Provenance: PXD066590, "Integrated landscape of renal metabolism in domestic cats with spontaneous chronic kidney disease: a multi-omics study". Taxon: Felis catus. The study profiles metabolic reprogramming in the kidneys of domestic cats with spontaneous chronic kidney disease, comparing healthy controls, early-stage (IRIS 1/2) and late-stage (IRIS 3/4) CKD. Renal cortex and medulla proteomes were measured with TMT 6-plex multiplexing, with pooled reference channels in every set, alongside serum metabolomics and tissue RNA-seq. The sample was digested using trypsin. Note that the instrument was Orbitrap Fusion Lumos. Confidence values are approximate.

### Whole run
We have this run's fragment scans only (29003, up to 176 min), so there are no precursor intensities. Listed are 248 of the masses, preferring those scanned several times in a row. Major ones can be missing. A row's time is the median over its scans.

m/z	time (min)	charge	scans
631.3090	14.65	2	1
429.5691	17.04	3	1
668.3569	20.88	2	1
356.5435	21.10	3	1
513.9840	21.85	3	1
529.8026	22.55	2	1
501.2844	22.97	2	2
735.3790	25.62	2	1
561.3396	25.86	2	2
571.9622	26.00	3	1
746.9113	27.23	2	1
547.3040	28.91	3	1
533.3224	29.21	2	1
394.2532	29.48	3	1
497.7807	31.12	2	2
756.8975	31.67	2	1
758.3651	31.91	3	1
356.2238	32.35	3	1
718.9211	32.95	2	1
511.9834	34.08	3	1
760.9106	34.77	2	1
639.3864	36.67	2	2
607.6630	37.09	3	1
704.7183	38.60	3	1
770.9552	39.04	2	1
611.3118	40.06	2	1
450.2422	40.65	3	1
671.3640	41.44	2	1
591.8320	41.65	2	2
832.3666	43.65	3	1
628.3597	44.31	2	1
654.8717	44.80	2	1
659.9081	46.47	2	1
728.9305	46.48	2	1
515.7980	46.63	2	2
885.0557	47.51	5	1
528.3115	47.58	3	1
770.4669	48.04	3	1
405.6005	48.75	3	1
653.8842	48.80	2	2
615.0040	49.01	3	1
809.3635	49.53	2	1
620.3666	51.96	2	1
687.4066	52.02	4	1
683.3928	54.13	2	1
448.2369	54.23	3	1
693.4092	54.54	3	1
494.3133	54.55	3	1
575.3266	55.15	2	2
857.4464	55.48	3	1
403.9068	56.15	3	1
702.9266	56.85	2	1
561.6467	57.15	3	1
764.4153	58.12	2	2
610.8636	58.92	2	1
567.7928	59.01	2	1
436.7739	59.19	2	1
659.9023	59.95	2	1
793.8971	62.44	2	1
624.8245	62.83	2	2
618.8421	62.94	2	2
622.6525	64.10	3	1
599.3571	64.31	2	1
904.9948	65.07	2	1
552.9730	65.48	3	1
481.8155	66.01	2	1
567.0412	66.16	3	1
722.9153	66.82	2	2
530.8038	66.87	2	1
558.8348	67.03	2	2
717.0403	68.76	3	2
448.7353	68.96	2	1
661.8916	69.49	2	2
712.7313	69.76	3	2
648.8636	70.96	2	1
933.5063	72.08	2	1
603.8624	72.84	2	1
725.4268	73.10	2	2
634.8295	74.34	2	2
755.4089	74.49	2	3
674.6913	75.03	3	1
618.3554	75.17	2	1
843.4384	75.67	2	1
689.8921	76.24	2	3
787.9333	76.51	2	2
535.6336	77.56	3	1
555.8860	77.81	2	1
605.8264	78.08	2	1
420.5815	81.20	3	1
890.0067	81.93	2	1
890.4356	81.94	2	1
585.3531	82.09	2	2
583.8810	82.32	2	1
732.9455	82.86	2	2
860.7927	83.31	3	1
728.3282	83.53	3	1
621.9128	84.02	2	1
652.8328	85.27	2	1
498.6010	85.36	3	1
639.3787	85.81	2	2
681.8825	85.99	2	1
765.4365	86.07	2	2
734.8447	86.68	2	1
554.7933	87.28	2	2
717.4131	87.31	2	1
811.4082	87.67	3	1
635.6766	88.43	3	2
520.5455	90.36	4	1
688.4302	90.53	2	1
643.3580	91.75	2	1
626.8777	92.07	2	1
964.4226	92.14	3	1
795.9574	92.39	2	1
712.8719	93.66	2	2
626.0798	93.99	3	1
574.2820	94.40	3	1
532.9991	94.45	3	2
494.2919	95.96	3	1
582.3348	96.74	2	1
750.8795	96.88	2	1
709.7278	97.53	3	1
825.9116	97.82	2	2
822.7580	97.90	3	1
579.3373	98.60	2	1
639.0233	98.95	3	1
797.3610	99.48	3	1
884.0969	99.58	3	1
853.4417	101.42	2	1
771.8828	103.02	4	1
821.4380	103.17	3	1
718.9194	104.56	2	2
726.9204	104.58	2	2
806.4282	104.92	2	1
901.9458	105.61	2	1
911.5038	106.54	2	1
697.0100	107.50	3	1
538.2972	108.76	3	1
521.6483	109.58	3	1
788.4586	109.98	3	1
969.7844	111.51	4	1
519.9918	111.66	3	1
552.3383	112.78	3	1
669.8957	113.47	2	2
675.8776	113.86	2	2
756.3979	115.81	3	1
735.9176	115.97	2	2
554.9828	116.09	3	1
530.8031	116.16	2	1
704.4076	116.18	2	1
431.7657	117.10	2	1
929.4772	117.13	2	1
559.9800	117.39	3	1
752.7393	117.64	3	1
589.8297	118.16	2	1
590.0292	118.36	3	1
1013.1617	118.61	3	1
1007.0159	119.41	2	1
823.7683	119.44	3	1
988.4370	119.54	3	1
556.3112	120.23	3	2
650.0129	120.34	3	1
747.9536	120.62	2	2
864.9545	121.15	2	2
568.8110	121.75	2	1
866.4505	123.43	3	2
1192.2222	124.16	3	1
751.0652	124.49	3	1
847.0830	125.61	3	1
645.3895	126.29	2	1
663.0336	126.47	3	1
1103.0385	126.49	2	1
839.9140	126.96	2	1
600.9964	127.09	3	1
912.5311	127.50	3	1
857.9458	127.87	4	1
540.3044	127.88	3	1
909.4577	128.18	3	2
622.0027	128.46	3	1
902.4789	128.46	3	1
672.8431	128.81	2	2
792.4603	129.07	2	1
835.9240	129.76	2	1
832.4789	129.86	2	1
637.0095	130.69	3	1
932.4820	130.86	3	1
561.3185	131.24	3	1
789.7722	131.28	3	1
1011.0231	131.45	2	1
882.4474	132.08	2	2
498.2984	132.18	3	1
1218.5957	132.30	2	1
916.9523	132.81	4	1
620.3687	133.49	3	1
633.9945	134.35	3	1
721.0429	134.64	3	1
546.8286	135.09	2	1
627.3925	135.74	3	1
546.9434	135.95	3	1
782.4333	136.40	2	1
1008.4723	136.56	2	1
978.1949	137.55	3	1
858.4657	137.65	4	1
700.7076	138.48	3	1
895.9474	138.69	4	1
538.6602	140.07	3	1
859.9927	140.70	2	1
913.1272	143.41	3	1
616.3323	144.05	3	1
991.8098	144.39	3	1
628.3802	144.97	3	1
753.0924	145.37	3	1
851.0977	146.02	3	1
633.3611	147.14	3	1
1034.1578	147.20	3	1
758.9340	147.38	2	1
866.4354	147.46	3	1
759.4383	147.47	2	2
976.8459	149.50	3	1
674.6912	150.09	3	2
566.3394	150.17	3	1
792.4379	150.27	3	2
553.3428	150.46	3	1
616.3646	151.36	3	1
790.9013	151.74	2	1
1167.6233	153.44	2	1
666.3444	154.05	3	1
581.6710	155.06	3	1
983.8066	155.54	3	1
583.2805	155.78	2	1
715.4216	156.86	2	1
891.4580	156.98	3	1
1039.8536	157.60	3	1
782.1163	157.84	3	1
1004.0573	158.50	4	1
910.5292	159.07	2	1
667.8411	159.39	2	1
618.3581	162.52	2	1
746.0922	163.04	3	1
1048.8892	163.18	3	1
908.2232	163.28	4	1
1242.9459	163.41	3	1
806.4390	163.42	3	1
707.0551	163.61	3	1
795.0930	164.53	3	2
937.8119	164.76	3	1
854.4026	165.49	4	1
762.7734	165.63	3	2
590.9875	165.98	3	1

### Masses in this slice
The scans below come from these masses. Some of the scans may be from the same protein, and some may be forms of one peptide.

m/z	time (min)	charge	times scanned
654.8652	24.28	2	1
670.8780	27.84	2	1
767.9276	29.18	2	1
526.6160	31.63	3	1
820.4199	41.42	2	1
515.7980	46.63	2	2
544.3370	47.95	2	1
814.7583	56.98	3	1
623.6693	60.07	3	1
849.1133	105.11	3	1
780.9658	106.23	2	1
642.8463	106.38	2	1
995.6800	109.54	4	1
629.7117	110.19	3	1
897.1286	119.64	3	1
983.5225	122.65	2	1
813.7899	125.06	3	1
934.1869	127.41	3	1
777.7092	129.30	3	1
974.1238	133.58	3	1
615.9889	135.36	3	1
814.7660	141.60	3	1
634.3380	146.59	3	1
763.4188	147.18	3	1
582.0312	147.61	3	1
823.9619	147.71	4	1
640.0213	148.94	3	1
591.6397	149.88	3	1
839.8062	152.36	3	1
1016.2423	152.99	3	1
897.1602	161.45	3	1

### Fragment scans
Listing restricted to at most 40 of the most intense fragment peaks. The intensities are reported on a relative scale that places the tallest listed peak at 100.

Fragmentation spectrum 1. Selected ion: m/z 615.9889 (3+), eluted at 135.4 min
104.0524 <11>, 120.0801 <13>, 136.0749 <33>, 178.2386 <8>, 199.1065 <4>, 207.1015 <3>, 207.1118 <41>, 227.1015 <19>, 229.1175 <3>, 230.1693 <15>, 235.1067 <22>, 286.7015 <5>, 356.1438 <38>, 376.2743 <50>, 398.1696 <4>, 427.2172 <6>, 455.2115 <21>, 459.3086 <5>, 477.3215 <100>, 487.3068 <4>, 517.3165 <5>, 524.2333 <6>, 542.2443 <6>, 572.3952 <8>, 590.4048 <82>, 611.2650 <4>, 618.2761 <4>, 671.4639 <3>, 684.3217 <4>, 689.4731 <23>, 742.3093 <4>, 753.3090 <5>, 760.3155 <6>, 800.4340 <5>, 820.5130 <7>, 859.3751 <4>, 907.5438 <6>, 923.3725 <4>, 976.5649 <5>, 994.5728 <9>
Candidate: SFYPEEVSSMVLTK(tmt)
Reliability: confident, 99%
Other candidates: n/a
From: Heat shock protein family A (Hsp70) member 8 (HSPA8, A0ABI7YYV4)
Ion assignments: y1 376.2743, y2 477.3215, y3 590.4048, y4 689.4731, y5 820.5130, y6 907.5438, y7 994.5728, b2 235.1067, b3 398.1696, b6 753.3090, y2-H2O 459.3086, y3-H2O 572.3952, y3-H2O++ 286.7015, y4-H2O 671.4639, y7-H2O 976.5649, a2 207.1118, internal-PE-CO 199.1065, internal-PE 227.1015, internal-EV 229.1175, internal-PEE 356.1438, internal-PEEV 455.2115, internal-PEEVS 542.2443, immonium M 104.0524, immonium F 120.0801, immonium Y 136.0749, cleaved tag 230.1693

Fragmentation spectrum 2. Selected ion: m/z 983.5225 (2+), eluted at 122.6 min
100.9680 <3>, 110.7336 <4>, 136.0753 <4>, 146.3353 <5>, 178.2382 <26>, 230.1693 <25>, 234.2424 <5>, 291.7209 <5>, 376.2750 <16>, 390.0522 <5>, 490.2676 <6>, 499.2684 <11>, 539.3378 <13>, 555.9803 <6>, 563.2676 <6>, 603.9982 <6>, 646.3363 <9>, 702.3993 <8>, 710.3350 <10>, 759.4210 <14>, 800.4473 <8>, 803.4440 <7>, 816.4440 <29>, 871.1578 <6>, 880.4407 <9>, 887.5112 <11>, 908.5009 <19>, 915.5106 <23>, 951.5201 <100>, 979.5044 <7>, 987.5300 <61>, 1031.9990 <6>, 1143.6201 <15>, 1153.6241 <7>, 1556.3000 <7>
Candidate: (tmt)-GM(ox)EFLGVPSTYYK(tmt)
Reliability: confident, 99%
Other candidates: n/a
From: 4-hydroxyphenylpyruvate dioxygenase (HPD, A0ABI7Z1G3)
Ion assignments: y1 376.2750, y2 539.3378, y3 702.3993, y4 803.4440, y6 987.5300, y8 1143.6201, b3 563.2676, b4 710.3350, b6 880.4407, b7 979.5044, b3-CH4SO 499.2684, b4-CH4SO 646.3363, b5-CH4SO 759.4210, b6-CH4SO 816.4440, b7-CH4SO 915.5106, precursor-CH4SO++ 951.5201, immonium Y 136.0753, cleaved tag 230.1693

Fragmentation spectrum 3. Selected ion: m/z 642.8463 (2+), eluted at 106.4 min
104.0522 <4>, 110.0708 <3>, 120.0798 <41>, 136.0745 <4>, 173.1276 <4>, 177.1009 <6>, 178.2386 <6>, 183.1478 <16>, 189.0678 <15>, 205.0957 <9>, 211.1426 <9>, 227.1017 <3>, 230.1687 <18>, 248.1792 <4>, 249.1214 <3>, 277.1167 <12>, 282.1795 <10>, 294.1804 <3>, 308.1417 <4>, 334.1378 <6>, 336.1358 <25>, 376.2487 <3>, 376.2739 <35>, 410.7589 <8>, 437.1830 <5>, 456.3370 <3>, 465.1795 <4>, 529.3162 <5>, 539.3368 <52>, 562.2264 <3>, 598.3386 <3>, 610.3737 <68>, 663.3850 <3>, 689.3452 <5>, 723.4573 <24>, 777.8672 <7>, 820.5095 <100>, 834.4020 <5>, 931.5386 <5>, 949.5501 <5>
Candidate: MGFEPLAYK(tmt)
Reliability: confident, 99%
Other candidates: n/a
From: 4-hydroxyphenylpyruvate dioxygenase (HPD, A0ABI7Z1G3)
Ion assignments: y1 376.2739, y2 539.3368, y3 610.3737, y4 723.4573, y5 820.5095, y5++ 410.7589, y6 949.5501, b2 189.0678, b3 336.1358, b4 465.1795, b5 562.2264, y6-H2O 931.5386, a3 308.1417, a4 437.1830, internal-GF-CO 177.1009, internal-PL-CO 183.1478, internal-GF 205.0957, internal-PL 211.1426, internal-EP 227.1017, internal-FE-CO 249.1214, internal-FE 277.1167, internal-PLA 282.1795, internal-GFE 334.1378, immonium M 104.0522, immonium F 120.0798, immonium Y 136.0745, cleaved tag 230.1687

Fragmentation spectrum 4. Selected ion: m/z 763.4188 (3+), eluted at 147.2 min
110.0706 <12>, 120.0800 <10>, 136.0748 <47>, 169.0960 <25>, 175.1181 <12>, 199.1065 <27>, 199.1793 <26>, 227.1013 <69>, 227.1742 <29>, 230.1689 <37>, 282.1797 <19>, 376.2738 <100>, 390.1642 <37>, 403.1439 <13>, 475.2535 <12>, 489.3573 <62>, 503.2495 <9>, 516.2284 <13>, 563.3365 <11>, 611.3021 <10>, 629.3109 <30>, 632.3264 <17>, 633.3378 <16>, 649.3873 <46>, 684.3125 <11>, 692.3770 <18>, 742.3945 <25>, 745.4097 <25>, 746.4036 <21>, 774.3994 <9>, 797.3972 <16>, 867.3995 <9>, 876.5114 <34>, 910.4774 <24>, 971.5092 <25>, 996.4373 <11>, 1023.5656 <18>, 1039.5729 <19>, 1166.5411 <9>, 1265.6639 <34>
Candidate: ILIDTGEPAIPEYINC(cam)LK(tmt)
Reliability: confident, 99%
Other candidates: n/a
From: Endoribonuclease LACTB2 (LACTB2, A0ABI7W6Y1)
Ion assignments: y1 376.2738, y2 489.3573, y3 649.3873, y5 876.5114, y6 1039.5729, y8 1265.6639, y8++ 633.3378, b2 227.1742, b7 742.3945, b9 910.4774, b10 1023.5656, y4-NH3 746.4036, a2 199.1793, internal-PA 169.0960, internal-EP-CO 199.1065, internal-EP 227.1013, internal-PAI 282.1797, internal-PEY 390.1642, internal-DTGE 403.1439, internal-IPEY 503.2495, immonium Y 136.0748, cleaved tag 230.1689

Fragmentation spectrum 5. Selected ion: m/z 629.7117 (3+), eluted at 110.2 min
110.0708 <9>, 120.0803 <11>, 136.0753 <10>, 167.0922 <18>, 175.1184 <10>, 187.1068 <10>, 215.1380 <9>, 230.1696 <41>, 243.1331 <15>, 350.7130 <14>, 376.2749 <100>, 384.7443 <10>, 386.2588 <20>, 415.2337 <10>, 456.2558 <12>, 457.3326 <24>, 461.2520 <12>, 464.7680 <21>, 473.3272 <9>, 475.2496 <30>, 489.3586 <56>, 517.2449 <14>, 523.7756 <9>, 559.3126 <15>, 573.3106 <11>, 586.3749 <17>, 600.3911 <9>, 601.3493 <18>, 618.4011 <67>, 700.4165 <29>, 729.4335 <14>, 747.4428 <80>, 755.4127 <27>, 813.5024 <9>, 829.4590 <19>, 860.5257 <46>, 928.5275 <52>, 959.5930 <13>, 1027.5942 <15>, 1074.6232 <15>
Candidate: VK(tmt)ENIDVLEELK(tmt)
Reliability: confident, 99%
Other candidates: n/a
From: 4-hydroxyphenylpyruvate dioxygenase (HPD, A0ABI7Z1G3)
Ion assignments: y1 376.2749, y2 489.3586, y3 618.4011, y4 747.4428, y5 860.5257, y6 959.5930, y7 1074.6232, b2 457.3326, b3 586.3749, b4 700.4165, b4++ 350.7130, b5 813.5024, b6 928.5275, b6++ 464.7680, b7 1027.5942, y3-H2O 600.3911, y4-H2O 729.4335, b6-NH3++ 456.2558, internal-LE-CO 215.1380, internal-LE 243.1331, internal-K(tmt)EN 601.3493, cleaved tag 230.1696

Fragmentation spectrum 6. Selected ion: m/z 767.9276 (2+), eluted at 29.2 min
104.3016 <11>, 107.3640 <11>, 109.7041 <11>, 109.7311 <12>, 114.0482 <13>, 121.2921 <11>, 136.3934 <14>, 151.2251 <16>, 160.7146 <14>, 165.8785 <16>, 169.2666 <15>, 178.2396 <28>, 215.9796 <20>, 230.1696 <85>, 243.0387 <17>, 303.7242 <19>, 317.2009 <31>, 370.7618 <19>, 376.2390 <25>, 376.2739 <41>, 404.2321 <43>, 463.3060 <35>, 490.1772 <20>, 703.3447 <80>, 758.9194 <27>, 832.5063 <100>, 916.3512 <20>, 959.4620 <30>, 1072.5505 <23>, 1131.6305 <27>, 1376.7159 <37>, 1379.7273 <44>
Candidate: (tmt)-SSPGQISGESK(tmt)
Reliability: probable, 90%
Other candidates: n/a
From: Sodium voltage-gated channel alpha subunit 7 (SCN7A, A0ABI7ZR94)
Ion assignments: y1 376.2739, y2 463.3060, b1 317.2009, b2 404.2321, b9 1072.5505, a2 376.2390, precursor-H2O++ 758.9194, cleaved tag 230.1696

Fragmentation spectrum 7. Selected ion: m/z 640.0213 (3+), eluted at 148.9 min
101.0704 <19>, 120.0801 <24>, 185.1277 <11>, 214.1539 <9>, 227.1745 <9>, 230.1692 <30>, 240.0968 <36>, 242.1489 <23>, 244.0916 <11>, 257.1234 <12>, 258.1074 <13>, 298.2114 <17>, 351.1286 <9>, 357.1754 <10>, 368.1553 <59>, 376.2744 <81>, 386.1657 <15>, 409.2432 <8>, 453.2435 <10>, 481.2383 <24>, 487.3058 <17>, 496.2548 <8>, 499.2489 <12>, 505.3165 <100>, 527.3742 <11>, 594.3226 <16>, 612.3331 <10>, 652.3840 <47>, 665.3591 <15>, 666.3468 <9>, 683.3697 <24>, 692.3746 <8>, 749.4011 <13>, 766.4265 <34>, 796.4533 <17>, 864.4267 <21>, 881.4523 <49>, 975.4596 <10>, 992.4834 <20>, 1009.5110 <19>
Candidate: EQQILALLQDNFEK(tmt)
Reliability: confident, 99%
Other candidates: n/a
From: Endoribonuclease LACTB2 (LACTB2, A0ABI7W6Y1)
Ion assignments: y1 376.2744, y2 505.3165, y3 652.3840, y4 766.4265, y5 881.4523, y6 1009.5110, b2 258.1074, b3 386.1657, b4 499.2489, b5 612.3331, b6 683.3697, b7 796.4533, y2-H2O 487.3058, y4-NH3 749.4011, y5-NH3 864.4267, y6-NH3 992.4834, y6-H2O++ 496.2548, b2-H2O 240.0968, b3-H2O 368.1553, b4-H2O 481.2383, b5-H2O 594.3226, b6-H2O 665.3591, b6-NH3 666.3468, internal-LA 185.1277, internal-QI-CO 214.1539, internal-IL 227.1745, internal-QI 242.1489, internal-QD 244.0916, internal-QQ 257.1234, internal-ILA 298.2114, internal-LQD 357.1754, immonium Q 101.0704, immonium F 120.0801, cleaved tag 230.1692

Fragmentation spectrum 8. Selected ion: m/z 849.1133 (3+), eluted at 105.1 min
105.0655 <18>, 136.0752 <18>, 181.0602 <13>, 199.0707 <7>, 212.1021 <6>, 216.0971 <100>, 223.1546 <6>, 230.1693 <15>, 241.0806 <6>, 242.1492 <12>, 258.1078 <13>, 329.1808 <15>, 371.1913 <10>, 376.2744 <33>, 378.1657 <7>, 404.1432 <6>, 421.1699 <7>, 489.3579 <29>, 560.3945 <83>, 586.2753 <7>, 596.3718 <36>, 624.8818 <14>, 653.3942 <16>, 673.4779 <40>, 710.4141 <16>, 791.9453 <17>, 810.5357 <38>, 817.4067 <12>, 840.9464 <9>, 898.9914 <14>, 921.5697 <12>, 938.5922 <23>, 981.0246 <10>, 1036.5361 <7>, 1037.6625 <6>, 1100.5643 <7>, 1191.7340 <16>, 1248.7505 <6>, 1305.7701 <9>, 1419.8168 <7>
Candidate: SQIQEYVDYNGGPGVQHIALK(tmt)
Reliability: confident, 99%
Other candidates: n/a
From: 4-hydroxyphenylpyruvate dioxygenase (HPD, A0ABI7Z1G3)
Ion assignments: y1 376.2744, y2 489.3579, y3 560.3945, y4 673.4779, y5 810.5357, y6 938.5922, y7 1037.6625, y9 1191.7340, y9++ 596.3718, y10 1248.7505, y10++ 624.8818, y11 1305.7701, y11++ 653.3942, y12 1419.8168, y12++ 710.4141, y13++ 791.9453, y15++ 898.9914, b2 216.0971, b3 329.1808, b5 586.2753, y6-NH3 921.5697, y14-NH3++ 840.9464, y17-NH3++ 1036.5361, y18-NH3++ 1100.5643, b2-NH3 199.0707, internal-GGP 212.1021, internal-QI 242.1492, internal-QE 258.1078, internal-IQE 371.1913, internal-YVD 378.1657, internal-QEY 421.1699, immonium Y 136.0752, cleaved tag 230.1693

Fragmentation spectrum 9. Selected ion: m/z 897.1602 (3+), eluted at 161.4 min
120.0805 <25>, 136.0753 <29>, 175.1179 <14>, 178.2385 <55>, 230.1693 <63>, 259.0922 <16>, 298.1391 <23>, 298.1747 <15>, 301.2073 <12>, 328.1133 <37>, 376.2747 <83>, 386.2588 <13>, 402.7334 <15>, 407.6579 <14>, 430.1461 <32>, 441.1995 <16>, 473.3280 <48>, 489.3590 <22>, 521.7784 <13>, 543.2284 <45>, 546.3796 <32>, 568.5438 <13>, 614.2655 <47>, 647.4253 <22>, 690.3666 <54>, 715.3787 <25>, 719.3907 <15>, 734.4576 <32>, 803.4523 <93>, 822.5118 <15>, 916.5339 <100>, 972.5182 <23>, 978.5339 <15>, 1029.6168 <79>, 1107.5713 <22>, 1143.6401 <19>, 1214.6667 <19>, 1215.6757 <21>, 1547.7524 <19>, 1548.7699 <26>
Candidate: (tmt)-ELSMIILLPDDIEDESTGLK(tmt)
Reliability: confident, 99%
Other candidates: n/a
From: Serpin domain-containing protein (SERPINB1, A0ABI7ZJH1)
Ion assignments: y1 376.2747, y2 489.3590, y3 546.3796, y4 647.4253, y5 734.4576, y7 978.5339, y8 1107.5713, y12 1547.7524, b4 690.3666, b5 803.4523, b6 916.5339, b7 1029.6168, internal-PDD 328.1133, internal-LPDD 441.1995, cleaved tag 230.1693

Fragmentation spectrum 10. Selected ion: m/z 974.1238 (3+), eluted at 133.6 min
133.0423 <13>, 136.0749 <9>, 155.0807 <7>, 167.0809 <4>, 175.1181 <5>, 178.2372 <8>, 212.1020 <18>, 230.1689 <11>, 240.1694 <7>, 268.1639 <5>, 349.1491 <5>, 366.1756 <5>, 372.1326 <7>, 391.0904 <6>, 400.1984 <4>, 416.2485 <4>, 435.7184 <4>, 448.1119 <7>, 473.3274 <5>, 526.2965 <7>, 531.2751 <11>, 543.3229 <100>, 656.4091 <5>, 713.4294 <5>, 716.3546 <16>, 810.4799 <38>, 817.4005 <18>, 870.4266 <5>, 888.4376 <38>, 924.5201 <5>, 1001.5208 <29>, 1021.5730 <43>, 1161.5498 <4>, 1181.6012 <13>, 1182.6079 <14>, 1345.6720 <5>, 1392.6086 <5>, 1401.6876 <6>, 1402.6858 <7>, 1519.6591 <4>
Candidate: (tmt)-WDGQTAIC(cam)DDGAGYC(cam)PNPGIPLGTR
Reliability: confident, 99%
Other candidates: n/a
From: Complement factor B (CFB, A0ABI7YSR0)
Ion assignments: y1 175.1181, y5 543.3229, y6 656.4091, y7 713.4294, y8 810.4799, y9 924.5201, y10 1021.5730, y11 1181.6012, y13 1401.6876, b1 416.2485, b2 531.2751, b4 716.3546, b5 817.4005, b6 888.4376, b7 1001.5208, b8 1161.5498, b12 1519.6591, y5-NH3 526.2965, b6-H2O 870.4266, internal-PG 155.0807, internal-PN 212.1020, internal-PGI 268.1639, internal-GAGY 349.1491, internal-PNPG 366.1756, internal-C(cam)PN 372.1326, internal-C(cam)DD 391.0904, internal-C(cam)DDG 448.1119, immonium C(cam) 133.0423, immonium Y 136.0749, cleaved tag 230.1689, y11 isotope 1182.6079, y13 isotope 1402.6858

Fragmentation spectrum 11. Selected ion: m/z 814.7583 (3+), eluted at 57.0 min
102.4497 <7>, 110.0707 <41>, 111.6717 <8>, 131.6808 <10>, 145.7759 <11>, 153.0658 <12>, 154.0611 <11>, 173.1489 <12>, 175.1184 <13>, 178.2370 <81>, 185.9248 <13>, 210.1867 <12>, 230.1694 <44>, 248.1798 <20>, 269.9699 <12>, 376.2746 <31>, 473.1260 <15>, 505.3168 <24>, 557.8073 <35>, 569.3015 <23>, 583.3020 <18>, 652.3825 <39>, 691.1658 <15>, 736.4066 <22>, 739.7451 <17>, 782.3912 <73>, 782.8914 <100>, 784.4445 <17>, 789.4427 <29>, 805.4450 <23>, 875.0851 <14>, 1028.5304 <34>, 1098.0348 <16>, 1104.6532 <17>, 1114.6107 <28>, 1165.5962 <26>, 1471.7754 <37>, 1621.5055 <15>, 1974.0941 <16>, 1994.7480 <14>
Candidate: (tmt)-HLQAYGEHYPLDHFEK(tmt)
Reliability: probable, 90%
Other candidates: n/a
From: 2-oxoisovalerate dehydrogenase subunit alpha (TMEM91, A0ABI7XAC1)
Ion assignments: y1 376.2746, y2 505.3168, y3 652.3825, y4 789.4427, y7 1114.6107, y7++ 557.8073, b7 1028.5304, b8 1165.5962, b8++ 583.3020, immonium H 110.0707, cleaved tag 230.1694

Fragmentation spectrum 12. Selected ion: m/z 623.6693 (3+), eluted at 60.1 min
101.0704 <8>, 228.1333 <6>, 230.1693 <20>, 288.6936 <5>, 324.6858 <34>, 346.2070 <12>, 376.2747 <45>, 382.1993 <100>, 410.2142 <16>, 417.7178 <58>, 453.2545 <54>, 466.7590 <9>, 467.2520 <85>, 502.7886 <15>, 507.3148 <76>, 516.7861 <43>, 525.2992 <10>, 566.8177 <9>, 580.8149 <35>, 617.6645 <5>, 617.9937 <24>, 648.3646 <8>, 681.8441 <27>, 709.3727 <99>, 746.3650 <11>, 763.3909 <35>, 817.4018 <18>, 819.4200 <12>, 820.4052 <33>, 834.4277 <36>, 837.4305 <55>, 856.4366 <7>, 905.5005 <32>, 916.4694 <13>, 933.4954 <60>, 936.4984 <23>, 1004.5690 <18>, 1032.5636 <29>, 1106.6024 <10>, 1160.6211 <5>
Candidate: (tmt)-RFDDAVVQSDMK(tmt)
Reliability: confident, 99%
Other candidates: n/a
From: Heat shock protein family A (Hsp70) member 8 (HSPA8, A0ABI7YYV4)
Ion assignments: y1 376.2747, y2 507.3148, y4 709.3727, y5 837.4305, y6 936.4984, y8 1106.6024, b3 648.3646, b3++ 324.6858, b4 763.3909, b4++ 382.1993, b5 834.4277, b5++ 417.7178, b6 933.4954, b6++ 467.2520, b7 1032.5636, b7++ 516.7861, b8 1160.6211, b8++ 580.8149, b10++ 681.8441, y5-H2O 819.4200, y5-NH3 820.4052, y5-H2O++ 410.2142, b4-NH3 746.3650, b5-NH3 817.4018, b6-NH3 916.4694, a6 905.5005, a7 1004.5690, precursor-H2O+++ 617.6645, precursor-NH3+++ 617.9937, internal-VQ 228.1333, immonium Q 101.0704, cleaved tag 230.1693

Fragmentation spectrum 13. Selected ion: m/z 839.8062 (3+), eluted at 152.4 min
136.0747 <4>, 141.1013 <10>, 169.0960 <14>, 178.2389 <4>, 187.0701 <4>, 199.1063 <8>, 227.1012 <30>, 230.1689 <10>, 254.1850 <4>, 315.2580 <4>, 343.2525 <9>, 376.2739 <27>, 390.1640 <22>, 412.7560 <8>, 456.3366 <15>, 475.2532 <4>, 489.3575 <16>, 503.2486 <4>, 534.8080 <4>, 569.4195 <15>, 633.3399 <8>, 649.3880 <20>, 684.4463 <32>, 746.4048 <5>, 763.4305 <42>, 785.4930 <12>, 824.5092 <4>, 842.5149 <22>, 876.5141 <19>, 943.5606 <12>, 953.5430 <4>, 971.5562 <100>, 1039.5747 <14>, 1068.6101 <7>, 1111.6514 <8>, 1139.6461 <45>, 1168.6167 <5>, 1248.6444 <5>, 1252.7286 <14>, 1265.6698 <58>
Compared with scan 4, this peptide measures about 229.16 Da heavier. Recurring here: scan 4's y1, y2, y3, y5, y6, y8 and y8++. Moved by the same mass: that scan's b2 to 456.3366, b7 to 971.5562, b9 to 1139.6461, b10 to 1252.7286.
Candidate: (tmt)-ILIDTGEPAIPEYINC(cam)LK(tmt)
Reliability: confident, 99%
Other candidates: n/a
From: Endoribonuclease LACTB2 (LACTB2, A0ABI7W6Y1)
Ion assignments: y1 376.2739, y2 489.3575, y3 649.3880, y4 763.4305, y5 876.5141, y6 1039.5747, y7 1168.6167, y8 1265.6698, y8++ 633.3399, b1 343.2525, b2 456.3366, b3 569.4195, b4 684.4463, b5 785.4930, b6 842.5149, b7 971.5562, b8 1068.6101, b9 1139.6461, b10 1252.7286, y4-NH3 746.4048, y8-NH3 1248.6444, b6-H2O 824.5092, b7-H2O 953.5430, a1 315.2580, a7 943.5606, a9 1111.6514, internal-PA-CO 141.1013, internal-PA 169.0960, internal-GE 187.0701, internal-EP-CO 199.1063, internal-EP 227.1012, internal-PEY 390.1640, internal-IPEY 503.2486, immonium Y 136.0747, cleaved tag 230.1689

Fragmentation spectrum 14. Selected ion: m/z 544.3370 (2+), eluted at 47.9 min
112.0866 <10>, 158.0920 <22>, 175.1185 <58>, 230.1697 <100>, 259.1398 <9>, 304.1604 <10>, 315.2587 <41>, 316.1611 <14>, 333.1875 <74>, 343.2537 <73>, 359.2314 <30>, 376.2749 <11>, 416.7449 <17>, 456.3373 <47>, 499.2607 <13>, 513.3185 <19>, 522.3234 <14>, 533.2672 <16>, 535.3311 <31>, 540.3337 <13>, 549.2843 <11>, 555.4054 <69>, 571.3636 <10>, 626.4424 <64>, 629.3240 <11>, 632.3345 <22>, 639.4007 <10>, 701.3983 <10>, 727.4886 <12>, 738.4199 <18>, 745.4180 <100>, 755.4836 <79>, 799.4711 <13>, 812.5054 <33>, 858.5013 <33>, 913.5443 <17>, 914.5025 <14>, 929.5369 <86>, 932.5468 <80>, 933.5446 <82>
Candidate: (tmt)-ILVAEGTR
Reliability: confident, 99%
Other candidates: n/a
From: Acetyltransferase component of pyruvate dehydrogenase complex (DLAT, A0ABI7ZC99)
Ion assignments: y1 175.1185, y3 333.1875, y5 533.2672, y6 632.3345, y7 745.4180, b1 343.2537, b2 456.3373, b3 555.4054, b4 626.4424, b5 755.4836, b6 812.5054, y1-NH3 158.0920, y2-NH3 259.1398, y3-NH3 316.1611, a1 315.2587, a5 727.4886, precursor-H2O++ 535.3311, immonium R-NH3 112.0866, cleaved tag 230.1697

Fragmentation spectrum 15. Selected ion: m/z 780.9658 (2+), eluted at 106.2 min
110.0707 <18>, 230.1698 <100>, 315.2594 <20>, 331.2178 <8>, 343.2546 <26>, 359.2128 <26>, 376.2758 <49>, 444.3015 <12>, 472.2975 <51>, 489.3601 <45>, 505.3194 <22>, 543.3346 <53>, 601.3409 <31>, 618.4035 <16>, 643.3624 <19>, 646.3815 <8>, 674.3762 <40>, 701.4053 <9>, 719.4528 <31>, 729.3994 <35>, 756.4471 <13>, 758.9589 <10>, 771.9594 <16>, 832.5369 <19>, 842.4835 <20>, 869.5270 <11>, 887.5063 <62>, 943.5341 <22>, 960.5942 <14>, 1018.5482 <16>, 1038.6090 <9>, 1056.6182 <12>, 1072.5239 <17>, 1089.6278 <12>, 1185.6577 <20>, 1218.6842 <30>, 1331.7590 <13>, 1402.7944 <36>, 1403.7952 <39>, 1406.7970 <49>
Candidate: (tmt)-IEEQLTLEK(tmt)
Reliability: confident, 99%
Other candidates: n/a
From: Serpin domain-containing protein (SERPINB1, A0ABI7ZJH1)
Ion assignments: y1 376.2758, y2 505.3194, y3 618.4035, y4 719.4528, y5 832.5369, y6 960.5942, y7 1089.6278, y8 1218.6842, b1 343.2546, b2 472.2975, b3 601.3409, b4 729.3994, b5 842.4835, b6 943.5341, b7 1056.6182, b8 1185.6577, b7-H2O 1038.6090, a1 315.2594, a2 444.3015, a4 701.4053, precursor-H2O++ 771.9594, cleaved tag 230.1698
Apparently also in the isolation window: (tmt)-ELAMPGEDLK(tmt) [z=2] - y2 489.3601, b3 543.3346, b4 674.3762, y6 887.5063, y7 1018.5482, b8 1072.5239

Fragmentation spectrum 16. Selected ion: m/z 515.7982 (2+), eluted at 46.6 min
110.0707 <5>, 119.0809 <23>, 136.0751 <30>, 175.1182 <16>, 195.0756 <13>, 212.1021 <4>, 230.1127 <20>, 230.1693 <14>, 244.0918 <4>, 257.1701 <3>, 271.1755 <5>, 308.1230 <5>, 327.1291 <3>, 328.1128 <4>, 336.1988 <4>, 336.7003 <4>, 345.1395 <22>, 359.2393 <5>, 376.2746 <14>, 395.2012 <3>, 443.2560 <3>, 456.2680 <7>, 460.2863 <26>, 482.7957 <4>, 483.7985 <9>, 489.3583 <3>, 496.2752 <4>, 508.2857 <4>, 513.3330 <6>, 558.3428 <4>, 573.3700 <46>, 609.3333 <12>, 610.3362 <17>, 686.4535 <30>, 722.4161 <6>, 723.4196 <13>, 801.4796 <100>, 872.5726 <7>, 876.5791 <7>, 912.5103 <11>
Candidate: TQDIITAIR
Reliability: confident, 99%
Other candidates: n/a
From: 4-hydroxyphenylpyruvate dioxygenase (HPD, A0ABI7Z1G3)
Ion assignments: y1 175.1182, y3 359.2393, y4 460.2863, y5 573.3700, y6 686.4535, y7 801.4796, b2 230.1127, b3 345.1395, y2-NH3 271.1755, y4-NH3 443.2560, y8-NH3 912.5103, y8-H2O++ 456.2680, b2-H2O 212.1021, b3-H2O 327.1291, b3-NH3 328.1128, internal-QD 244.0918

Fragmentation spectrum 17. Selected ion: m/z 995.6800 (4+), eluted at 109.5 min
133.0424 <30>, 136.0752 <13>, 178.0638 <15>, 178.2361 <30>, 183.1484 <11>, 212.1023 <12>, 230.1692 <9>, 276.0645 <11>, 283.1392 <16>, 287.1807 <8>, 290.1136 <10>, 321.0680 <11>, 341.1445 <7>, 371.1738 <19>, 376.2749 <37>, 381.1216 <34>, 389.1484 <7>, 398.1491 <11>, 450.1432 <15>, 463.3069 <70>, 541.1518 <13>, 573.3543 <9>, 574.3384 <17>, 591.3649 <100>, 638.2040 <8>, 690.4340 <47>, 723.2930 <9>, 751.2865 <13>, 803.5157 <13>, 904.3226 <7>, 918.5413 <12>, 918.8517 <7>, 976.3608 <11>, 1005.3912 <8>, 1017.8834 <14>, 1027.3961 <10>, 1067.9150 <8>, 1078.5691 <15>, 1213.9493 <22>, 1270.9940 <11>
Candidate: YGC(cam)C(cam)PIPNAVC(cam)C(cam)SDHLHC(cam)C(cam)PQDTVC(cam)DLVQSK(tmt)
Reliability: probable, 90%
Other candidates: n/a
From: G-protein coupled receptors family 2 profile 1 domain-containing protein (GRN, A0ABI7ZKN1)
Ion assignments: y1 376.2749, y2 463.3069, y3 591.3649, y4 690.4340, y5 803.5157, y6 918.5413, y7 1078.5691, b3 381.1216, b4 541.1518, b5 638.2040, b6 751.2865, y3-H2O 573.3543, y3-NH3 574.3384, y3-H2O++ 287.1807, a6 723.2930, internal-PN 212.1023, internal-C(cam)D 276.0645, internal-PNA 283.1392, internal-C(cam)C(cam) 321.0680, internal-PQD 341.1445, internal-C(cam)PI 371.1738, internal-C(cam)DL 389.1484, immonium C(cam) 133.0424, immonium Y 136.0752, cleaved tag 230.1692

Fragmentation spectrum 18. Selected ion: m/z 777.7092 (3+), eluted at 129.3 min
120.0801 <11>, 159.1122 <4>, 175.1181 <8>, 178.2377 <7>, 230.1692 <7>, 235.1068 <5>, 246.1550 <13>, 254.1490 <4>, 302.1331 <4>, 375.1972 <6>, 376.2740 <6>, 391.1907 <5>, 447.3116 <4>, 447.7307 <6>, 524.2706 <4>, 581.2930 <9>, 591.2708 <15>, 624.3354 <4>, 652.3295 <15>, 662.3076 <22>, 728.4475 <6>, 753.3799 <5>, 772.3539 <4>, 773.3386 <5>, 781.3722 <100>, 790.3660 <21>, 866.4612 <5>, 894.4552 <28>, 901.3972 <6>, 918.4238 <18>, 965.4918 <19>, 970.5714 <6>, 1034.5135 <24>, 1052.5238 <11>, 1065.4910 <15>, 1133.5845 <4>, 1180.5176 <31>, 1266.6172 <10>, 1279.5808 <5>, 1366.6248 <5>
Candidate: (tmt)-MYGAELASVDFQQASEEAR
Reliability: confident, 99%
Other candidates: n/a
From: Serpin domain-containing protein (SERPINB1, A0ABI7ZJH1)
Ion assignments: y1 175.1181, y2 246.1550, y3 375.1972, y5 591.2708, y6 662.3076, y7 790.3660, y8 918.4238, y9 1065.4910, y10 1180.5176, y11 1279.5808, y12 1366.6248, b2 524.2706, b3 581.2930, b4 652.3295, b5 781.3722, b6 894.4552, b7 965.4918, b8 1052.5238, b10 1266.6172, y7-H2O 772.3539, y7-NH3 773.3386, y8-NH3 901.3972, b8-H2O 1034.5135, b9-H2O 1133.5845, a4 624.3354, a5 753.3799, a6 866.4612, internal-SVD 302.1331, immonium F 120.0801, cleaved tag 230.1692

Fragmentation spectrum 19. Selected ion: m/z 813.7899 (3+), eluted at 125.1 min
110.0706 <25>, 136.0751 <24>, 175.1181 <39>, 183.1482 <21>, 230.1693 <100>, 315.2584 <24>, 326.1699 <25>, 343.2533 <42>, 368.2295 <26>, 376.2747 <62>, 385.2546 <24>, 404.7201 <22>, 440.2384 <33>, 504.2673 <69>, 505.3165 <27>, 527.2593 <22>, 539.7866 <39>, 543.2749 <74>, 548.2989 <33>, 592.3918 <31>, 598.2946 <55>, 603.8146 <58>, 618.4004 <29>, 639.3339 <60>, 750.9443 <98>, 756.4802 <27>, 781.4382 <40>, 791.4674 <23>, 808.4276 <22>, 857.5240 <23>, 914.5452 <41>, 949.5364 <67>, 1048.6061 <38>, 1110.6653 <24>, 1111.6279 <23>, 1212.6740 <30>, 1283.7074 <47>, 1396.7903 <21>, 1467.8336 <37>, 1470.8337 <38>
Candidate: (tmt)-C(cam)HAPLAQAQALVTTELEK(tmt) with an M+1 precursor
Reliability: confident, 99%
Other candidates: n/a
From: Protein FAM136A (FAM136A, A0ABI7X973)
Ion assignments: y1 376.2747, y2 505.3165, y3 618.4004, y6 949.5364, y7 1048.6061, b2 527.2593, b3 598.2946, b5 808.4276, b5++ 404.7201, b6++ 440.2384, b7++ 504.2673, b8++ 539.7866, b9++ 603.8146, b10++ 639.3339, immonium H 110.0706, cleaved tag 230.1693

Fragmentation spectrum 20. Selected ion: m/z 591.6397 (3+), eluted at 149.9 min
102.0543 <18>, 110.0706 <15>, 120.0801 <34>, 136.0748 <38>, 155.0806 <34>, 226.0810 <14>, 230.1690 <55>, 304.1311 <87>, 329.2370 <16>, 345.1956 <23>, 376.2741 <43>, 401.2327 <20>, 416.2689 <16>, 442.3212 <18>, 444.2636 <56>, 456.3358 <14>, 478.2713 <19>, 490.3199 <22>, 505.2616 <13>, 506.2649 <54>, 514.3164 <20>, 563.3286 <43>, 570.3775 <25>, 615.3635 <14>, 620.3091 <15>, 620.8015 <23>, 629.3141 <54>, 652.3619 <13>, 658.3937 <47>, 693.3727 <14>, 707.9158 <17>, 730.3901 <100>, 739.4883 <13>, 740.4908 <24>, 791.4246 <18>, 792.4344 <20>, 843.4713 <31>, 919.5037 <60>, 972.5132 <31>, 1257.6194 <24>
Candidate: (tmt)-GNLTDLENNGIVPGM
Reliability: confident, 99%
Other candidates: n/a
From: 4-hydroxyphenylpyruvate dioxygenase (HPD, A0ABI7Z1G3)
Ion assignments: y3 304.1311, b2 401.2327, b3 514.3164, b4 615.3635, b5 730.3901, b6 843.4713, b7 972.5132, b10 1257.6194, immonium E 102.0543, cleaved tag 230.1690

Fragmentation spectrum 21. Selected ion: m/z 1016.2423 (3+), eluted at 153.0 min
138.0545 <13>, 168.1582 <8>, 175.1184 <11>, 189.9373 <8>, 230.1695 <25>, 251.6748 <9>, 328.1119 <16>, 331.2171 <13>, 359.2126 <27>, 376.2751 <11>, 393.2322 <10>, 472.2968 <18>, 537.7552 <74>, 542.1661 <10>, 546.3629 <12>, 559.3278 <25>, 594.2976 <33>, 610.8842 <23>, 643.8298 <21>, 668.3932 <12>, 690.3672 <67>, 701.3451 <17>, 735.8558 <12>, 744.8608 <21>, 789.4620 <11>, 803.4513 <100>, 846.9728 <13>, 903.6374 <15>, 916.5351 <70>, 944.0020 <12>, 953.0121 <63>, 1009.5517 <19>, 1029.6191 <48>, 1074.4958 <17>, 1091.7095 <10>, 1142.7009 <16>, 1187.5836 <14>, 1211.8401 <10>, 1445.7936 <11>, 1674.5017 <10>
Against scan 9, this peptide measures about 357.25 Da heavier. Recurring here: scan 9's b4, b5, b6, b7 and y1. Moved by the same mass: that scan's y3 to 903.6374 (y4 here), y5 to 1091.7095 (y6 here).
Candidate: (tmt)-ELSMIILLPDDIEDESTGLK(tmt)K(tmt)
Reliability: confident, 99%
Other candidates: n/a
From: Serpin domain-containing protein (SERPINB1, A0ABI7ZJH1)
Ion assignments: y1 376.2751, y4 903.6374, y6 1091.7095, y6++ 546.3629, y7++ 610.8842, y8++ 668.3932, y10++ 789.4620, y11++ 846.9728, y13++ 953.0121, y14++ 1009.5517, b1 359.2126, b2 472.2968, b3 559.3278, b4 690.3672, b5 803.4513, b6 916.5351, b7 1029.6191, b8 1142.7009, y13-H2O++ 944.0020, a1 331.2171, internal-PDD 328.1119, cleaved tag 230.1695

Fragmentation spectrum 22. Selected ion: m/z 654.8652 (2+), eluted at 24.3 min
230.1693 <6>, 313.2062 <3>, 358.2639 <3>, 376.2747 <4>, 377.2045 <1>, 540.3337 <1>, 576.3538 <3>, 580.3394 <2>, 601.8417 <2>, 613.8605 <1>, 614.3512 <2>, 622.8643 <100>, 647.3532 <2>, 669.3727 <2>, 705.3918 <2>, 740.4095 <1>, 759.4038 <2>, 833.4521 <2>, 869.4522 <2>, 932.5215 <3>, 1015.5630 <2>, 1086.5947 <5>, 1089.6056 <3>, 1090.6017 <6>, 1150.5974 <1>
Candidate: (tmt)-M(ox)VQEAEK(tmt)
Reliability: probable, 90%
Other candidates: n/a
From: Heat shock protein family A (Hsp70) member 8 (HSPA8, A0ABI7YYV4)
Ion assignments: y1 376.2747, y3 576.3538, y4 705.3918, y5 833.4521, y6 932.5215, b1 377.2045, y1-H2O 358.2639, b3-CH4SO 540.3337, b4-CH4SO 669.3727, b5-CH4SO 740.4095, b6-CH4SO 869.4522, precursor-CH4SO++ 622.8643, cleaved tag 230.1693

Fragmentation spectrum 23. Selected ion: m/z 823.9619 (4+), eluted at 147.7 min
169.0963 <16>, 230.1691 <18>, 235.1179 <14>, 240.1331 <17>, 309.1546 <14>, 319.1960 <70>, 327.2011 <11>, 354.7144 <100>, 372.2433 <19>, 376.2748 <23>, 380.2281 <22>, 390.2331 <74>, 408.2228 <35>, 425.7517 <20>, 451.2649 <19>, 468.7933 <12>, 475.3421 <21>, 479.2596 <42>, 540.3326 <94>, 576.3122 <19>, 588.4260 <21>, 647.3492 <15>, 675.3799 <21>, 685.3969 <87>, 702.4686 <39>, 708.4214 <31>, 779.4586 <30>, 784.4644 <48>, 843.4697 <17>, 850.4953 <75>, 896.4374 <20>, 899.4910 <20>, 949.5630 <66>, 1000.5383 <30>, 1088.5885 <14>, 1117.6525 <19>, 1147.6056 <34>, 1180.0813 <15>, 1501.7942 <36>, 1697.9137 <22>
Candidate: (tmt)-AAPAPAAAVPAPGPGVAPVPTGVFTDVPVSNIR
Reliability: probable, 90%
Other candidates: n/a
From: Acetyltransferase component of pyruvate dehydrogenase complex (DLAT, A0ABI7ZC99)
Ion assignments: y6 685.3969, y7 784.4644, y8 899.4910, y9 1000.5383, y10 1147.6056, y14 1501.7942, y16 1697.9137, y22++ 1088.5885, b2 372.2433, b4 540.3326, b6 708.4214, b7 779.4586, b8 850.4953, b9 949.5630, b11 1117.6525, internal-AP 169.0963, internal-APA 240.1331, internal-PGPG 309.1546, internal-PAPAA 408.2228, internal-PAPAAA 479.2596, cleaved tag 230.1691

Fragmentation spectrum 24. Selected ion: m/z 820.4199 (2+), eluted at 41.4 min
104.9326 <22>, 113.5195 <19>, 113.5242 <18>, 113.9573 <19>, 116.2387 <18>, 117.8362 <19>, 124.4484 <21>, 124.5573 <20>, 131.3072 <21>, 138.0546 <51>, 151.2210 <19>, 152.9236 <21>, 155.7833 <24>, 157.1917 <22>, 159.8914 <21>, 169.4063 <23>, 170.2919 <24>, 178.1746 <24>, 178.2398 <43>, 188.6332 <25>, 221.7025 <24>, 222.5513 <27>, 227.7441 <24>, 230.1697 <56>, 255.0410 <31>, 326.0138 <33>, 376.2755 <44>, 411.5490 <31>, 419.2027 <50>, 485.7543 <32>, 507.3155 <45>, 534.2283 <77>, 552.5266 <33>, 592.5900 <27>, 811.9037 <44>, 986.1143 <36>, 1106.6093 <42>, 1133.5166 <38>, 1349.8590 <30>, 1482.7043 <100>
Compared with scan 12, the neutral mass is about 229.16 Da lighter. The peaks in common include scan 12's y1, y2 and y8. Shifted by that mass: that scan's b3 to 419.2027, b4 to 534.2283.
Candidate: RFDDAVVQSDMK(tmt)
Reliability: possible, 60%
Other candidates: n/a
From: Heat shock protein family A (Hsp70) member 8 (HSPA8, A0ABI7YYV4), if the peptide is right
Ion assignments: y1 376.2755, y2 507.3155, y8 1106.6093, b3 419.2027, b4 534.2283, b10 1133.5166, precursor-NH3++ 811.9037, cleaved tag 230.1697

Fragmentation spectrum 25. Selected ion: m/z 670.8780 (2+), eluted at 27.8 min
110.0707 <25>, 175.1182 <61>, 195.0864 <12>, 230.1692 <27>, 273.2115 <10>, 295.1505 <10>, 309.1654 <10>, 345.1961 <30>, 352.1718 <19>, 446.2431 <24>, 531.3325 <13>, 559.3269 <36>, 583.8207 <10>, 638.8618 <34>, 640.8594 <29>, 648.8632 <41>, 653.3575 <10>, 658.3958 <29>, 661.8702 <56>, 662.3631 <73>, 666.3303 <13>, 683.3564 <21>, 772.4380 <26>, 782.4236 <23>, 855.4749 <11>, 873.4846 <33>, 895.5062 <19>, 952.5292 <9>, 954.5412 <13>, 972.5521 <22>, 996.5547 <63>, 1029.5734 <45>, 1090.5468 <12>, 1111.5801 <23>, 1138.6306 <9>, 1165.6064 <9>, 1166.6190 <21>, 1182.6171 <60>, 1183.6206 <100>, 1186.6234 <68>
Candidate: (tmt)-DTLVNTVGHR
Reliability: confident, 99%
Other candidates: n/a
From: Enoyl-CoA delta isomerase 1 (ECI1, A0ABI7WFY7)
Ion assignments: y1 175.1182, y6 683.3564, y7 782.4236, y8 895.5062, y9 996.5547, b1 345.1961, b2 446.2431, b3 559.3269, b4 658.3958, b5 772.4380, b6 873.4846, b7 972.5521, b8 1029.5734, b9++ 583.8207, y2-NH3 295.1505, y3-NH3 352.1718, y6-NH3 666.3303, b6-H2O 855.4749, b7-H2O 954.5412, a3 531.3325, precursor-H2O++ 661.8702, precursor-NH3++ 662.3631, internal-GH 195.0864, immonium H 110.0707, cleaved tag 230.1692

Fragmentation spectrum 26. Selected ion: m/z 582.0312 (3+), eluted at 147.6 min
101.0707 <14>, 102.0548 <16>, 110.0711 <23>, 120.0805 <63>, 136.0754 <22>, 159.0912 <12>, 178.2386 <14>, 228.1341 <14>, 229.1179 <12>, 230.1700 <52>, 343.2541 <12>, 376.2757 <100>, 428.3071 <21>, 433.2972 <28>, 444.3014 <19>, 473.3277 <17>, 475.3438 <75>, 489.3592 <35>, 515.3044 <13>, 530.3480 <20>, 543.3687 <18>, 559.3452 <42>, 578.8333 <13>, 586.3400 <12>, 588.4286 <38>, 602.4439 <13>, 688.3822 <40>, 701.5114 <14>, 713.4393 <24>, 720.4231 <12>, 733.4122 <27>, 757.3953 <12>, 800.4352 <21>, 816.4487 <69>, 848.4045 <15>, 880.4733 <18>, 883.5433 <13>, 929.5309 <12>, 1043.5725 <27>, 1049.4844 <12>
Candidate: (tmt)-VVMEQLNLLVK(tmt)
Reliability: confident, 99%
Other candidates: n/a
From: Mannose-6-phosphate isomerase (MPI, A0ABI8A0S1)
Ion assignments: y1 376.2757, y2 475.3438, y3 588.4286, y4 701.5114, b2 428.3071, b3 559.3452, b5 816.4487, b6 929.5309, b7 1043.5725, internal-LN 228.1341, immonium Q 101.0707, immonium E 102.0548, cleaved tag 230.1700

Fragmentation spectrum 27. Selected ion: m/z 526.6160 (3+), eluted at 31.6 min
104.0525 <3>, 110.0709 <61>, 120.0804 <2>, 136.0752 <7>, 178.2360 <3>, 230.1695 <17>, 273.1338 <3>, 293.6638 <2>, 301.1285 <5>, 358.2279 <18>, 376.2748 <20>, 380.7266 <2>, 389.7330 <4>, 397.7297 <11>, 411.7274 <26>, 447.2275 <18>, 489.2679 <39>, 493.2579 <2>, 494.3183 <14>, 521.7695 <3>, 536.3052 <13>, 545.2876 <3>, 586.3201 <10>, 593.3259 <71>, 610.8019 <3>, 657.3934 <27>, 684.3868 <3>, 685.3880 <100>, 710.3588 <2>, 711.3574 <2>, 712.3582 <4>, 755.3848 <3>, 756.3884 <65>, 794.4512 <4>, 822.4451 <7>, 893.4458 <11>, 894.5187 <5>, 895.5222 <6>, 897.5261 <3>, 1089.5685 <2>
Candidate: (tmt)-QMPVHYGC(cam)K(tmt)
Reliability: confident, 99%
Other candidates: n/a
From: 2-oxoisovalerate dehydrogenase subunit alpha (TMEM91, A0ABI7XAC1)
Ion assignments: y1 376.2748, y2 536.3052, y3 593.3259, y4 756.3884, y5 893.4458, y5++ 447.2275, y7 1089.5685, y7++ 545.2876, y8++ 610.8019, b1 358.2279, b2 489.2679, b3 586.3201, b4 685.3880, b5 822.4451, b5++ 411.7274, b6++ 493.2579, b7++ 521.7695, a4 657.3934, a5 794.4512, internal-HY-CO 273.1338, internal-HY 301.1285, immonium M 104.0525, immonium H 110.0709, immonium Y 136.0752, cleaved tag 230.1695

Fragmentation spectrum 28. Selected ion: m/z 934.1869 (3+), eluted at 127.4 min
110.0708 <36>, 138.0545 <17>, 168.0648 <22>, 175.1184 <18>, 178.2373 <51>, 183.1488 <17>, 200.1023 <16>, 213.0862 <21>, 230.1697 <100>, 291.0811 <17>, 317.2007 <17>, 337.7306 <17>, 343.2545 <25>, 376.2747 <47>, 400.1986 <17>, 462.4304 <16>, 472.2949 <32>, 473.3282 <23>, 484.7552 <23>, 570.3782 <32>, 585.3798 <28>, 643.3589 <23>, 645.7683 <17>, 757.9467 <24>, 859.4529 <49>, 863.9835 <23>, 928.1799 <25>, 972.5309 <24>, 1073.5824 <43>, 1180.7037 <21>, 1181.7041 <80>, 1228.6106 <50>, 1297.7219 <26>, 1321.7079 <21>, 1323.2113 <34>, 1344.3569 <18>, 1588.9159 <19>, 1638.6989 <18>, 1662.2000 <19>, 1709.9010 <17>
Candidate: (tmt)-LEIC(cam)NLTPDTLTSESYK(tmt)K(tmt) with an M+1 precursor
Reliability: probable, 90%
Other candidates: n/a
From: Calpain-2 catalytic subunit (CAPN2, A0ABI7WJN4)
Ion assignments: y1 376.2747, y9++ 757.9467, y11++ 863.9835, b1 343.2545, b2 472.2949, b3 585.3798, b5 859.4529, b6 972.5309, b7 1073.5824, precursor-NH3+++ 928.1799, cleaved tag 230.1697

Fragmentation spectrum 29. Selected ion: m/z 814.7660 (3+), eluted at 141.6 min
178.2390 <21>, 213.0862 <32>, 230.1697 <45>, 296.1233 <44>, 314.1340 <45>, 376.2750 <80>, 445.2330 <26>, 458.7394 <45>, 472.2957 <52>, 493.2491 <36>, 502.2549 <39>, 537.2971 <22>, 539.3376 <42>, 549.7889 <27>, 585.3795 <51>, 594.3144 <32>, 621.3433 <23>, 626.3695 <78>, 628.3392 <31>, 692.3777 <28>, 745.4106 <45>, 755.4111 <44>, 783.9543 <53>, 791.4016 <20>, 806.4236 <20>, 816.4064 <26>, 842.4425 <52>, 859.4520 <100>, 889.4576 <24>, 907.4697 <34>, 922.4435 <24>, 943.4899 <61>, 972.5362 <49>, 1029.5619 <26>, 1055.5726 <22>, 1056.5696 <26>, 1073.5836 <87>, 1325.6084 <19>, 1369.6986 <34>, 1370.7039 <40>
Candidate: (tmt)-LEIC(cam)NLTPDTLTSESYK(tmt)
Reliability: confident, 99%
Other candidates: n/a
From: Calpain-2 catalytic subunit (CAPN2, A0ABI7WJN4)
Ion assignments: y1 376.2750, y2 539.3376, y3 626.3695, y4 755.4111, y5 842.4425, y6 943.4899, y7 1056.5696, y10 1369.6986, b2 472.2957, b3 585.3795, b4 745.4106, b5 859.4520, b6 972.5362, b7 1073.5836, b7-H2O 1055.5726, internal-PD 213.0862, internal-TPD-H2O 296.1233, internal-TPD 314.1340, cleaved tag 230.1697, y10 isotope 1370.7039

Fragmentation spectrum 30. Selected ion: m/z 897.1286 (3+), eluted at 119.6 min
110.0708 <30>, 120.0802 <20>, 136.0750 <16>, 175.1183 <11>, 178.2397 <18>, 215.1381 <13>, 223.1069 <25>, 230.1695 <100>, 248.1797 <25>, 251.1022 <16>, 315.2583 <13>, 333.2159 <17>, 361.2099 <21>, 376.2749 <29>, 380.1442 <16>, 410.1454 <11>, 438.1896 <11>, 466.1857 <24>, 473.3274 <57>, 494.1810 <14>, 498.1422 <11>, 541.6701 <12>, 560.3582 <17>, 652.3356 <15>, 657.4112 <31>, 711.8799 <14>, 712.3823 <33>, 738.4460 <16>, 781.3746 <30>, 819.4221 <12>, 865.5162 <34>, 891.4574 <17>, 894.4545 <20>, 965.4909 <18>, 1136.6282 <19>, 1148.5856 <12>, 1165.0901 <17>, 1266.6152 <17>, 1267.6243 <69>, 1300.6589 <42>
Candidate: (tmt)-MYGAELASVDFQQASEEARK(tmt) with an M+1 precursor
Reliability: probable, 90%
Other candidates: n/a
From: Serpin domain-containing protein (SERPINB1, A0ABI7ZJH1)
Ion assignments: y1 376.2749, y10++ 711.8799, b1 361.2099, b4 652.3356, b5 781.3746, b6 894.4545, b7 965.4909, b10 1266.6152, a1 333.2159, immonium F 120.0802, immonium Y 136.0750, cleaved tag 230.1695, y10++ isotope 712.3823, b10 isotope 1267.6243

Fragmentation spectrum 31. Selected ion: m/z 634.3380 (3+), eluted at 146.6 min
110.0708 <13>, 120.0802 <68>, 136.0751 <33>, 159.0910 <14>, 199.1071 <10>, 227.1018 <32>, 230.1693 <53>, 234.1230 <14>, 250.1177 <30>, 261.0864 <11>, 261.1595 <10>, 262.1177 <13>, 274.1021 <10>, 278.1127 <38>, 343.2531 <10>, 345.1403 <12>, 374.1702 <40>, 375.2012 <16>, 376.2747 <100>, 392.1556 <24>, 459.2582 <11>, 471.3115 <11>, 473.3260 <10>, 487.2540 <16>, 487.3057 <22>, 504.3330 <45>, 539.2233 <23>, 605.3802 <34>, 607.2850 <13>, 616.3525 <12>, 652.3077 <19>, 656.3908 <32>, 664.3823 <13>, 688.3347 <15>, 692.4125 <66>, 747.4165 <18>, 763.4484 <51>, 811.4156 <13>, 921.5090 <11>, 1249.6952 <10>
Candidate: NYNFLPEFLASTQK(tmt)
Reliability: confident, 99%
Other candidates: n/a
From: Serpin domain-containing protein (SERPINB1, A0ABI7ZJH1)
Ion assignments: y1 376.2747, y2 504.3330, y3 605.3802, y4 692.4125, y5 763.4484, y9 1249.6952, b2 278.1127, b3 392.1556, b4 539.2233, b5 652.3077, y2-NH3 487.3057, b2-NH3 261.0864, a2 250.1177, internal-PE-CO 199.1071, internal-PE 227.1018, internal-NF-CO 234.1230, internal-FL 261.1595, internal-NF 262.1177, internal-PEF 374.1702, internal-NFL 375.2012, internal-FLPE 487.2540, immonium F 120.0802, immonium Y 136.0751, cleaved tag 230.1693

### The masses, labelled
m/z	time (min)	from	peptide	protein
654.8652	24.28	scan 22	(tmt)-M(ox)VQEAEK(tmt)	HSPA8
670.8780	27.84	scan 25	(tmt)-DTLVNTVGHR	ECI1
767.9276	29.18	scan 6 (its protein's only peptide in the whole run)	(tmt)-SSPGQISGESK(tmt)	SCN7A (rests on one peptide)
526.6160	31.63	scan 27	(tmt)-QMPVHYGC(cam)K(tmt)	TMEM91
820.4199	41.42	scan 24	RFDDAVVQSDMK(tmt) (uncertain)	HSPA8, if the peptide is right
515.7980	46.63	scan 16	TQDIITAIR	HPD
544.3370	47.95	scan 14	(tmt)-ILVAEGTR	DLAT
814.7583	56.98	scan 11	(tmt)-HLQAYGEHYPLDHFEK(tmt)	TMEM91
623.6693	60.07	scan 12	(tmt)-RFDDAVVQSDMK(tmt)	HSPA8
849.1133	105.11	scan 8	SQIQEYVDYNGGPGVQHIALK(tmt)	HPD
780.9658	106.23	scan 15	(tmt)-IEEQLTLEK(tmt)	SERPINB1
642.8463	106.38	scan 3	MGFEPLAYK(tmt)	HPD
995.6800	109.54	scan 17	YGC(cam)C(cam)PIPNAVC(cam)C(cam)SDHLHC(cam)C(cam)PQDTVC(cam)DLVQSK(tmt)	GRN
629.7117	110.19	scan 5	VK(tmt)ENIDVLEELK(tmt)	HPD
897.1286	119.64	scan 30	(tmt)-MYGAELASVDFQQASEEARK(tmt) with an M+1 precursor	SERPINB1
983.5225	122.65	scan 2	(tmt)-GM(ox)EFLGVPSTYYK(tmt)	HPD
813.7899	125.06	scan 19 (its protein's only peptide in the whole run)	(tmt)-C(cam)HAPLAQAQALVTTELEK(tmt) with an M+1 precursor	FAM136A (rests on one peptide)
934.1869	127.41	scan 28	(tmt)-LEIC(cam)NLTPDTLTSESYK(tmt)K(tmt) with an M+1 precursor	CAPN2
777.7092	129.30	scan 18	(tmt)-MYGAELASVDFQQASEEAR	SERPINB1
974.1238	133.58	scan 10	(tmt)-WDGQTAIC(cam)DDGAGYC(cam)PNPGIPLGTR	CFB
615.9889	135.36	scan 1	SFYPEEVSSMVLTK(tmt)	HSPA8
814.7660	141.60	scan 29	(tmt)-LEIC(cam)NLTPDTLTSESYK(tmt)	CAPN2
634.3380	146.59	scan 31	NYNFLPEFLASTQK(tmt)	SERPINB1
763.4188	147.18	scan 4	ILIDTGEPAIPEYINC(cam)LK(tmt)	LACTB2
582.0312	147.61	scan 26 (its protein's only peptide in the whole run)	(tmt)-VVMEQLNLLVK(tmt)	MPI (rests on one peptide)
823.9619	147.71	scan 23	(tmt)-AAPAPAAAVPAPGPGVAPVPTGVFTDVPVSNIR	DLAT
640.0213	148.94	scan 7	EQQILALLQDNFEK(tmt)	LACTB2
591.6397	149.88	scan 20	(tmt)-GNLTDLENNGIVPGM	HPD
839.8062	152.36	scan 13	(tmt)-ILIDTGEPAIPEYINC(cam)LK(tmt)	LACTB2
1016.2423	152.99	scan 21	(tmt)-ELSMIILLPDDIEDESTGLK(tmt)K(tmt)	SERPINB1
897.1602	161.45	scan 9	(tmt)-ELSMIILLPDDIEDESTGLK(tmt)	SERPINB1

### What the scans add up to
- Scans 1, 12 and 22: 3 peptides of Heat shock protein family A (Hsp70) member 8 (HSPA8, A0ABI7YYV4). These scans cover residues 86-97, 122-135 and 527-533 of its 655 residues. Scan 24 may belong here too.
- Scans 2, 3, 5, 8, 16 and 20: 6 peptides of 4-hydroxyphenylpyruvate dioxygenase (HPD, A0ABI7Z1G3). These scans cover residues 40-48, 250-279, 285-297, 310-321 and 379-393 of its 393 residues.
- Scans 4, 7 and 13: 2 peptides of Endoribonuclease LACTB2 (LACTB2, A0ABI7W6Y1). These scans cover residues 43-60 and 221-234 of its 288 residues.
- Scans 9, 15, 18, 21, 30 and 31: 6 peptides of Serpin domain-containing protein (SERPINB1, A0ABI7ZJH1). These scans cover residues 173-206 and 301-330 of its 469 residues.
- Scans 11 and 27: 2 peptides of 2-oxoisovalerate dehydrogenase subunit alpha (TMEM91, A0ABI7XAC1). These scans cover residues 289-297 and 529-544 of its 544 residues.
- Scans 14 and 23: 2 peptides of Acetyltransferase component of pyruvate dehydrogenase complex (DLAT, A0ABI7ZC99). These scans cover residues 148-155 and 397-429 of its 647 residues.
- Scans 28 and 29: 2 peptides of Calpain-2 catalytic subunit (CAPN2, A0ABI7WJN4). These scans cover residues 338-355 of its 804 residues.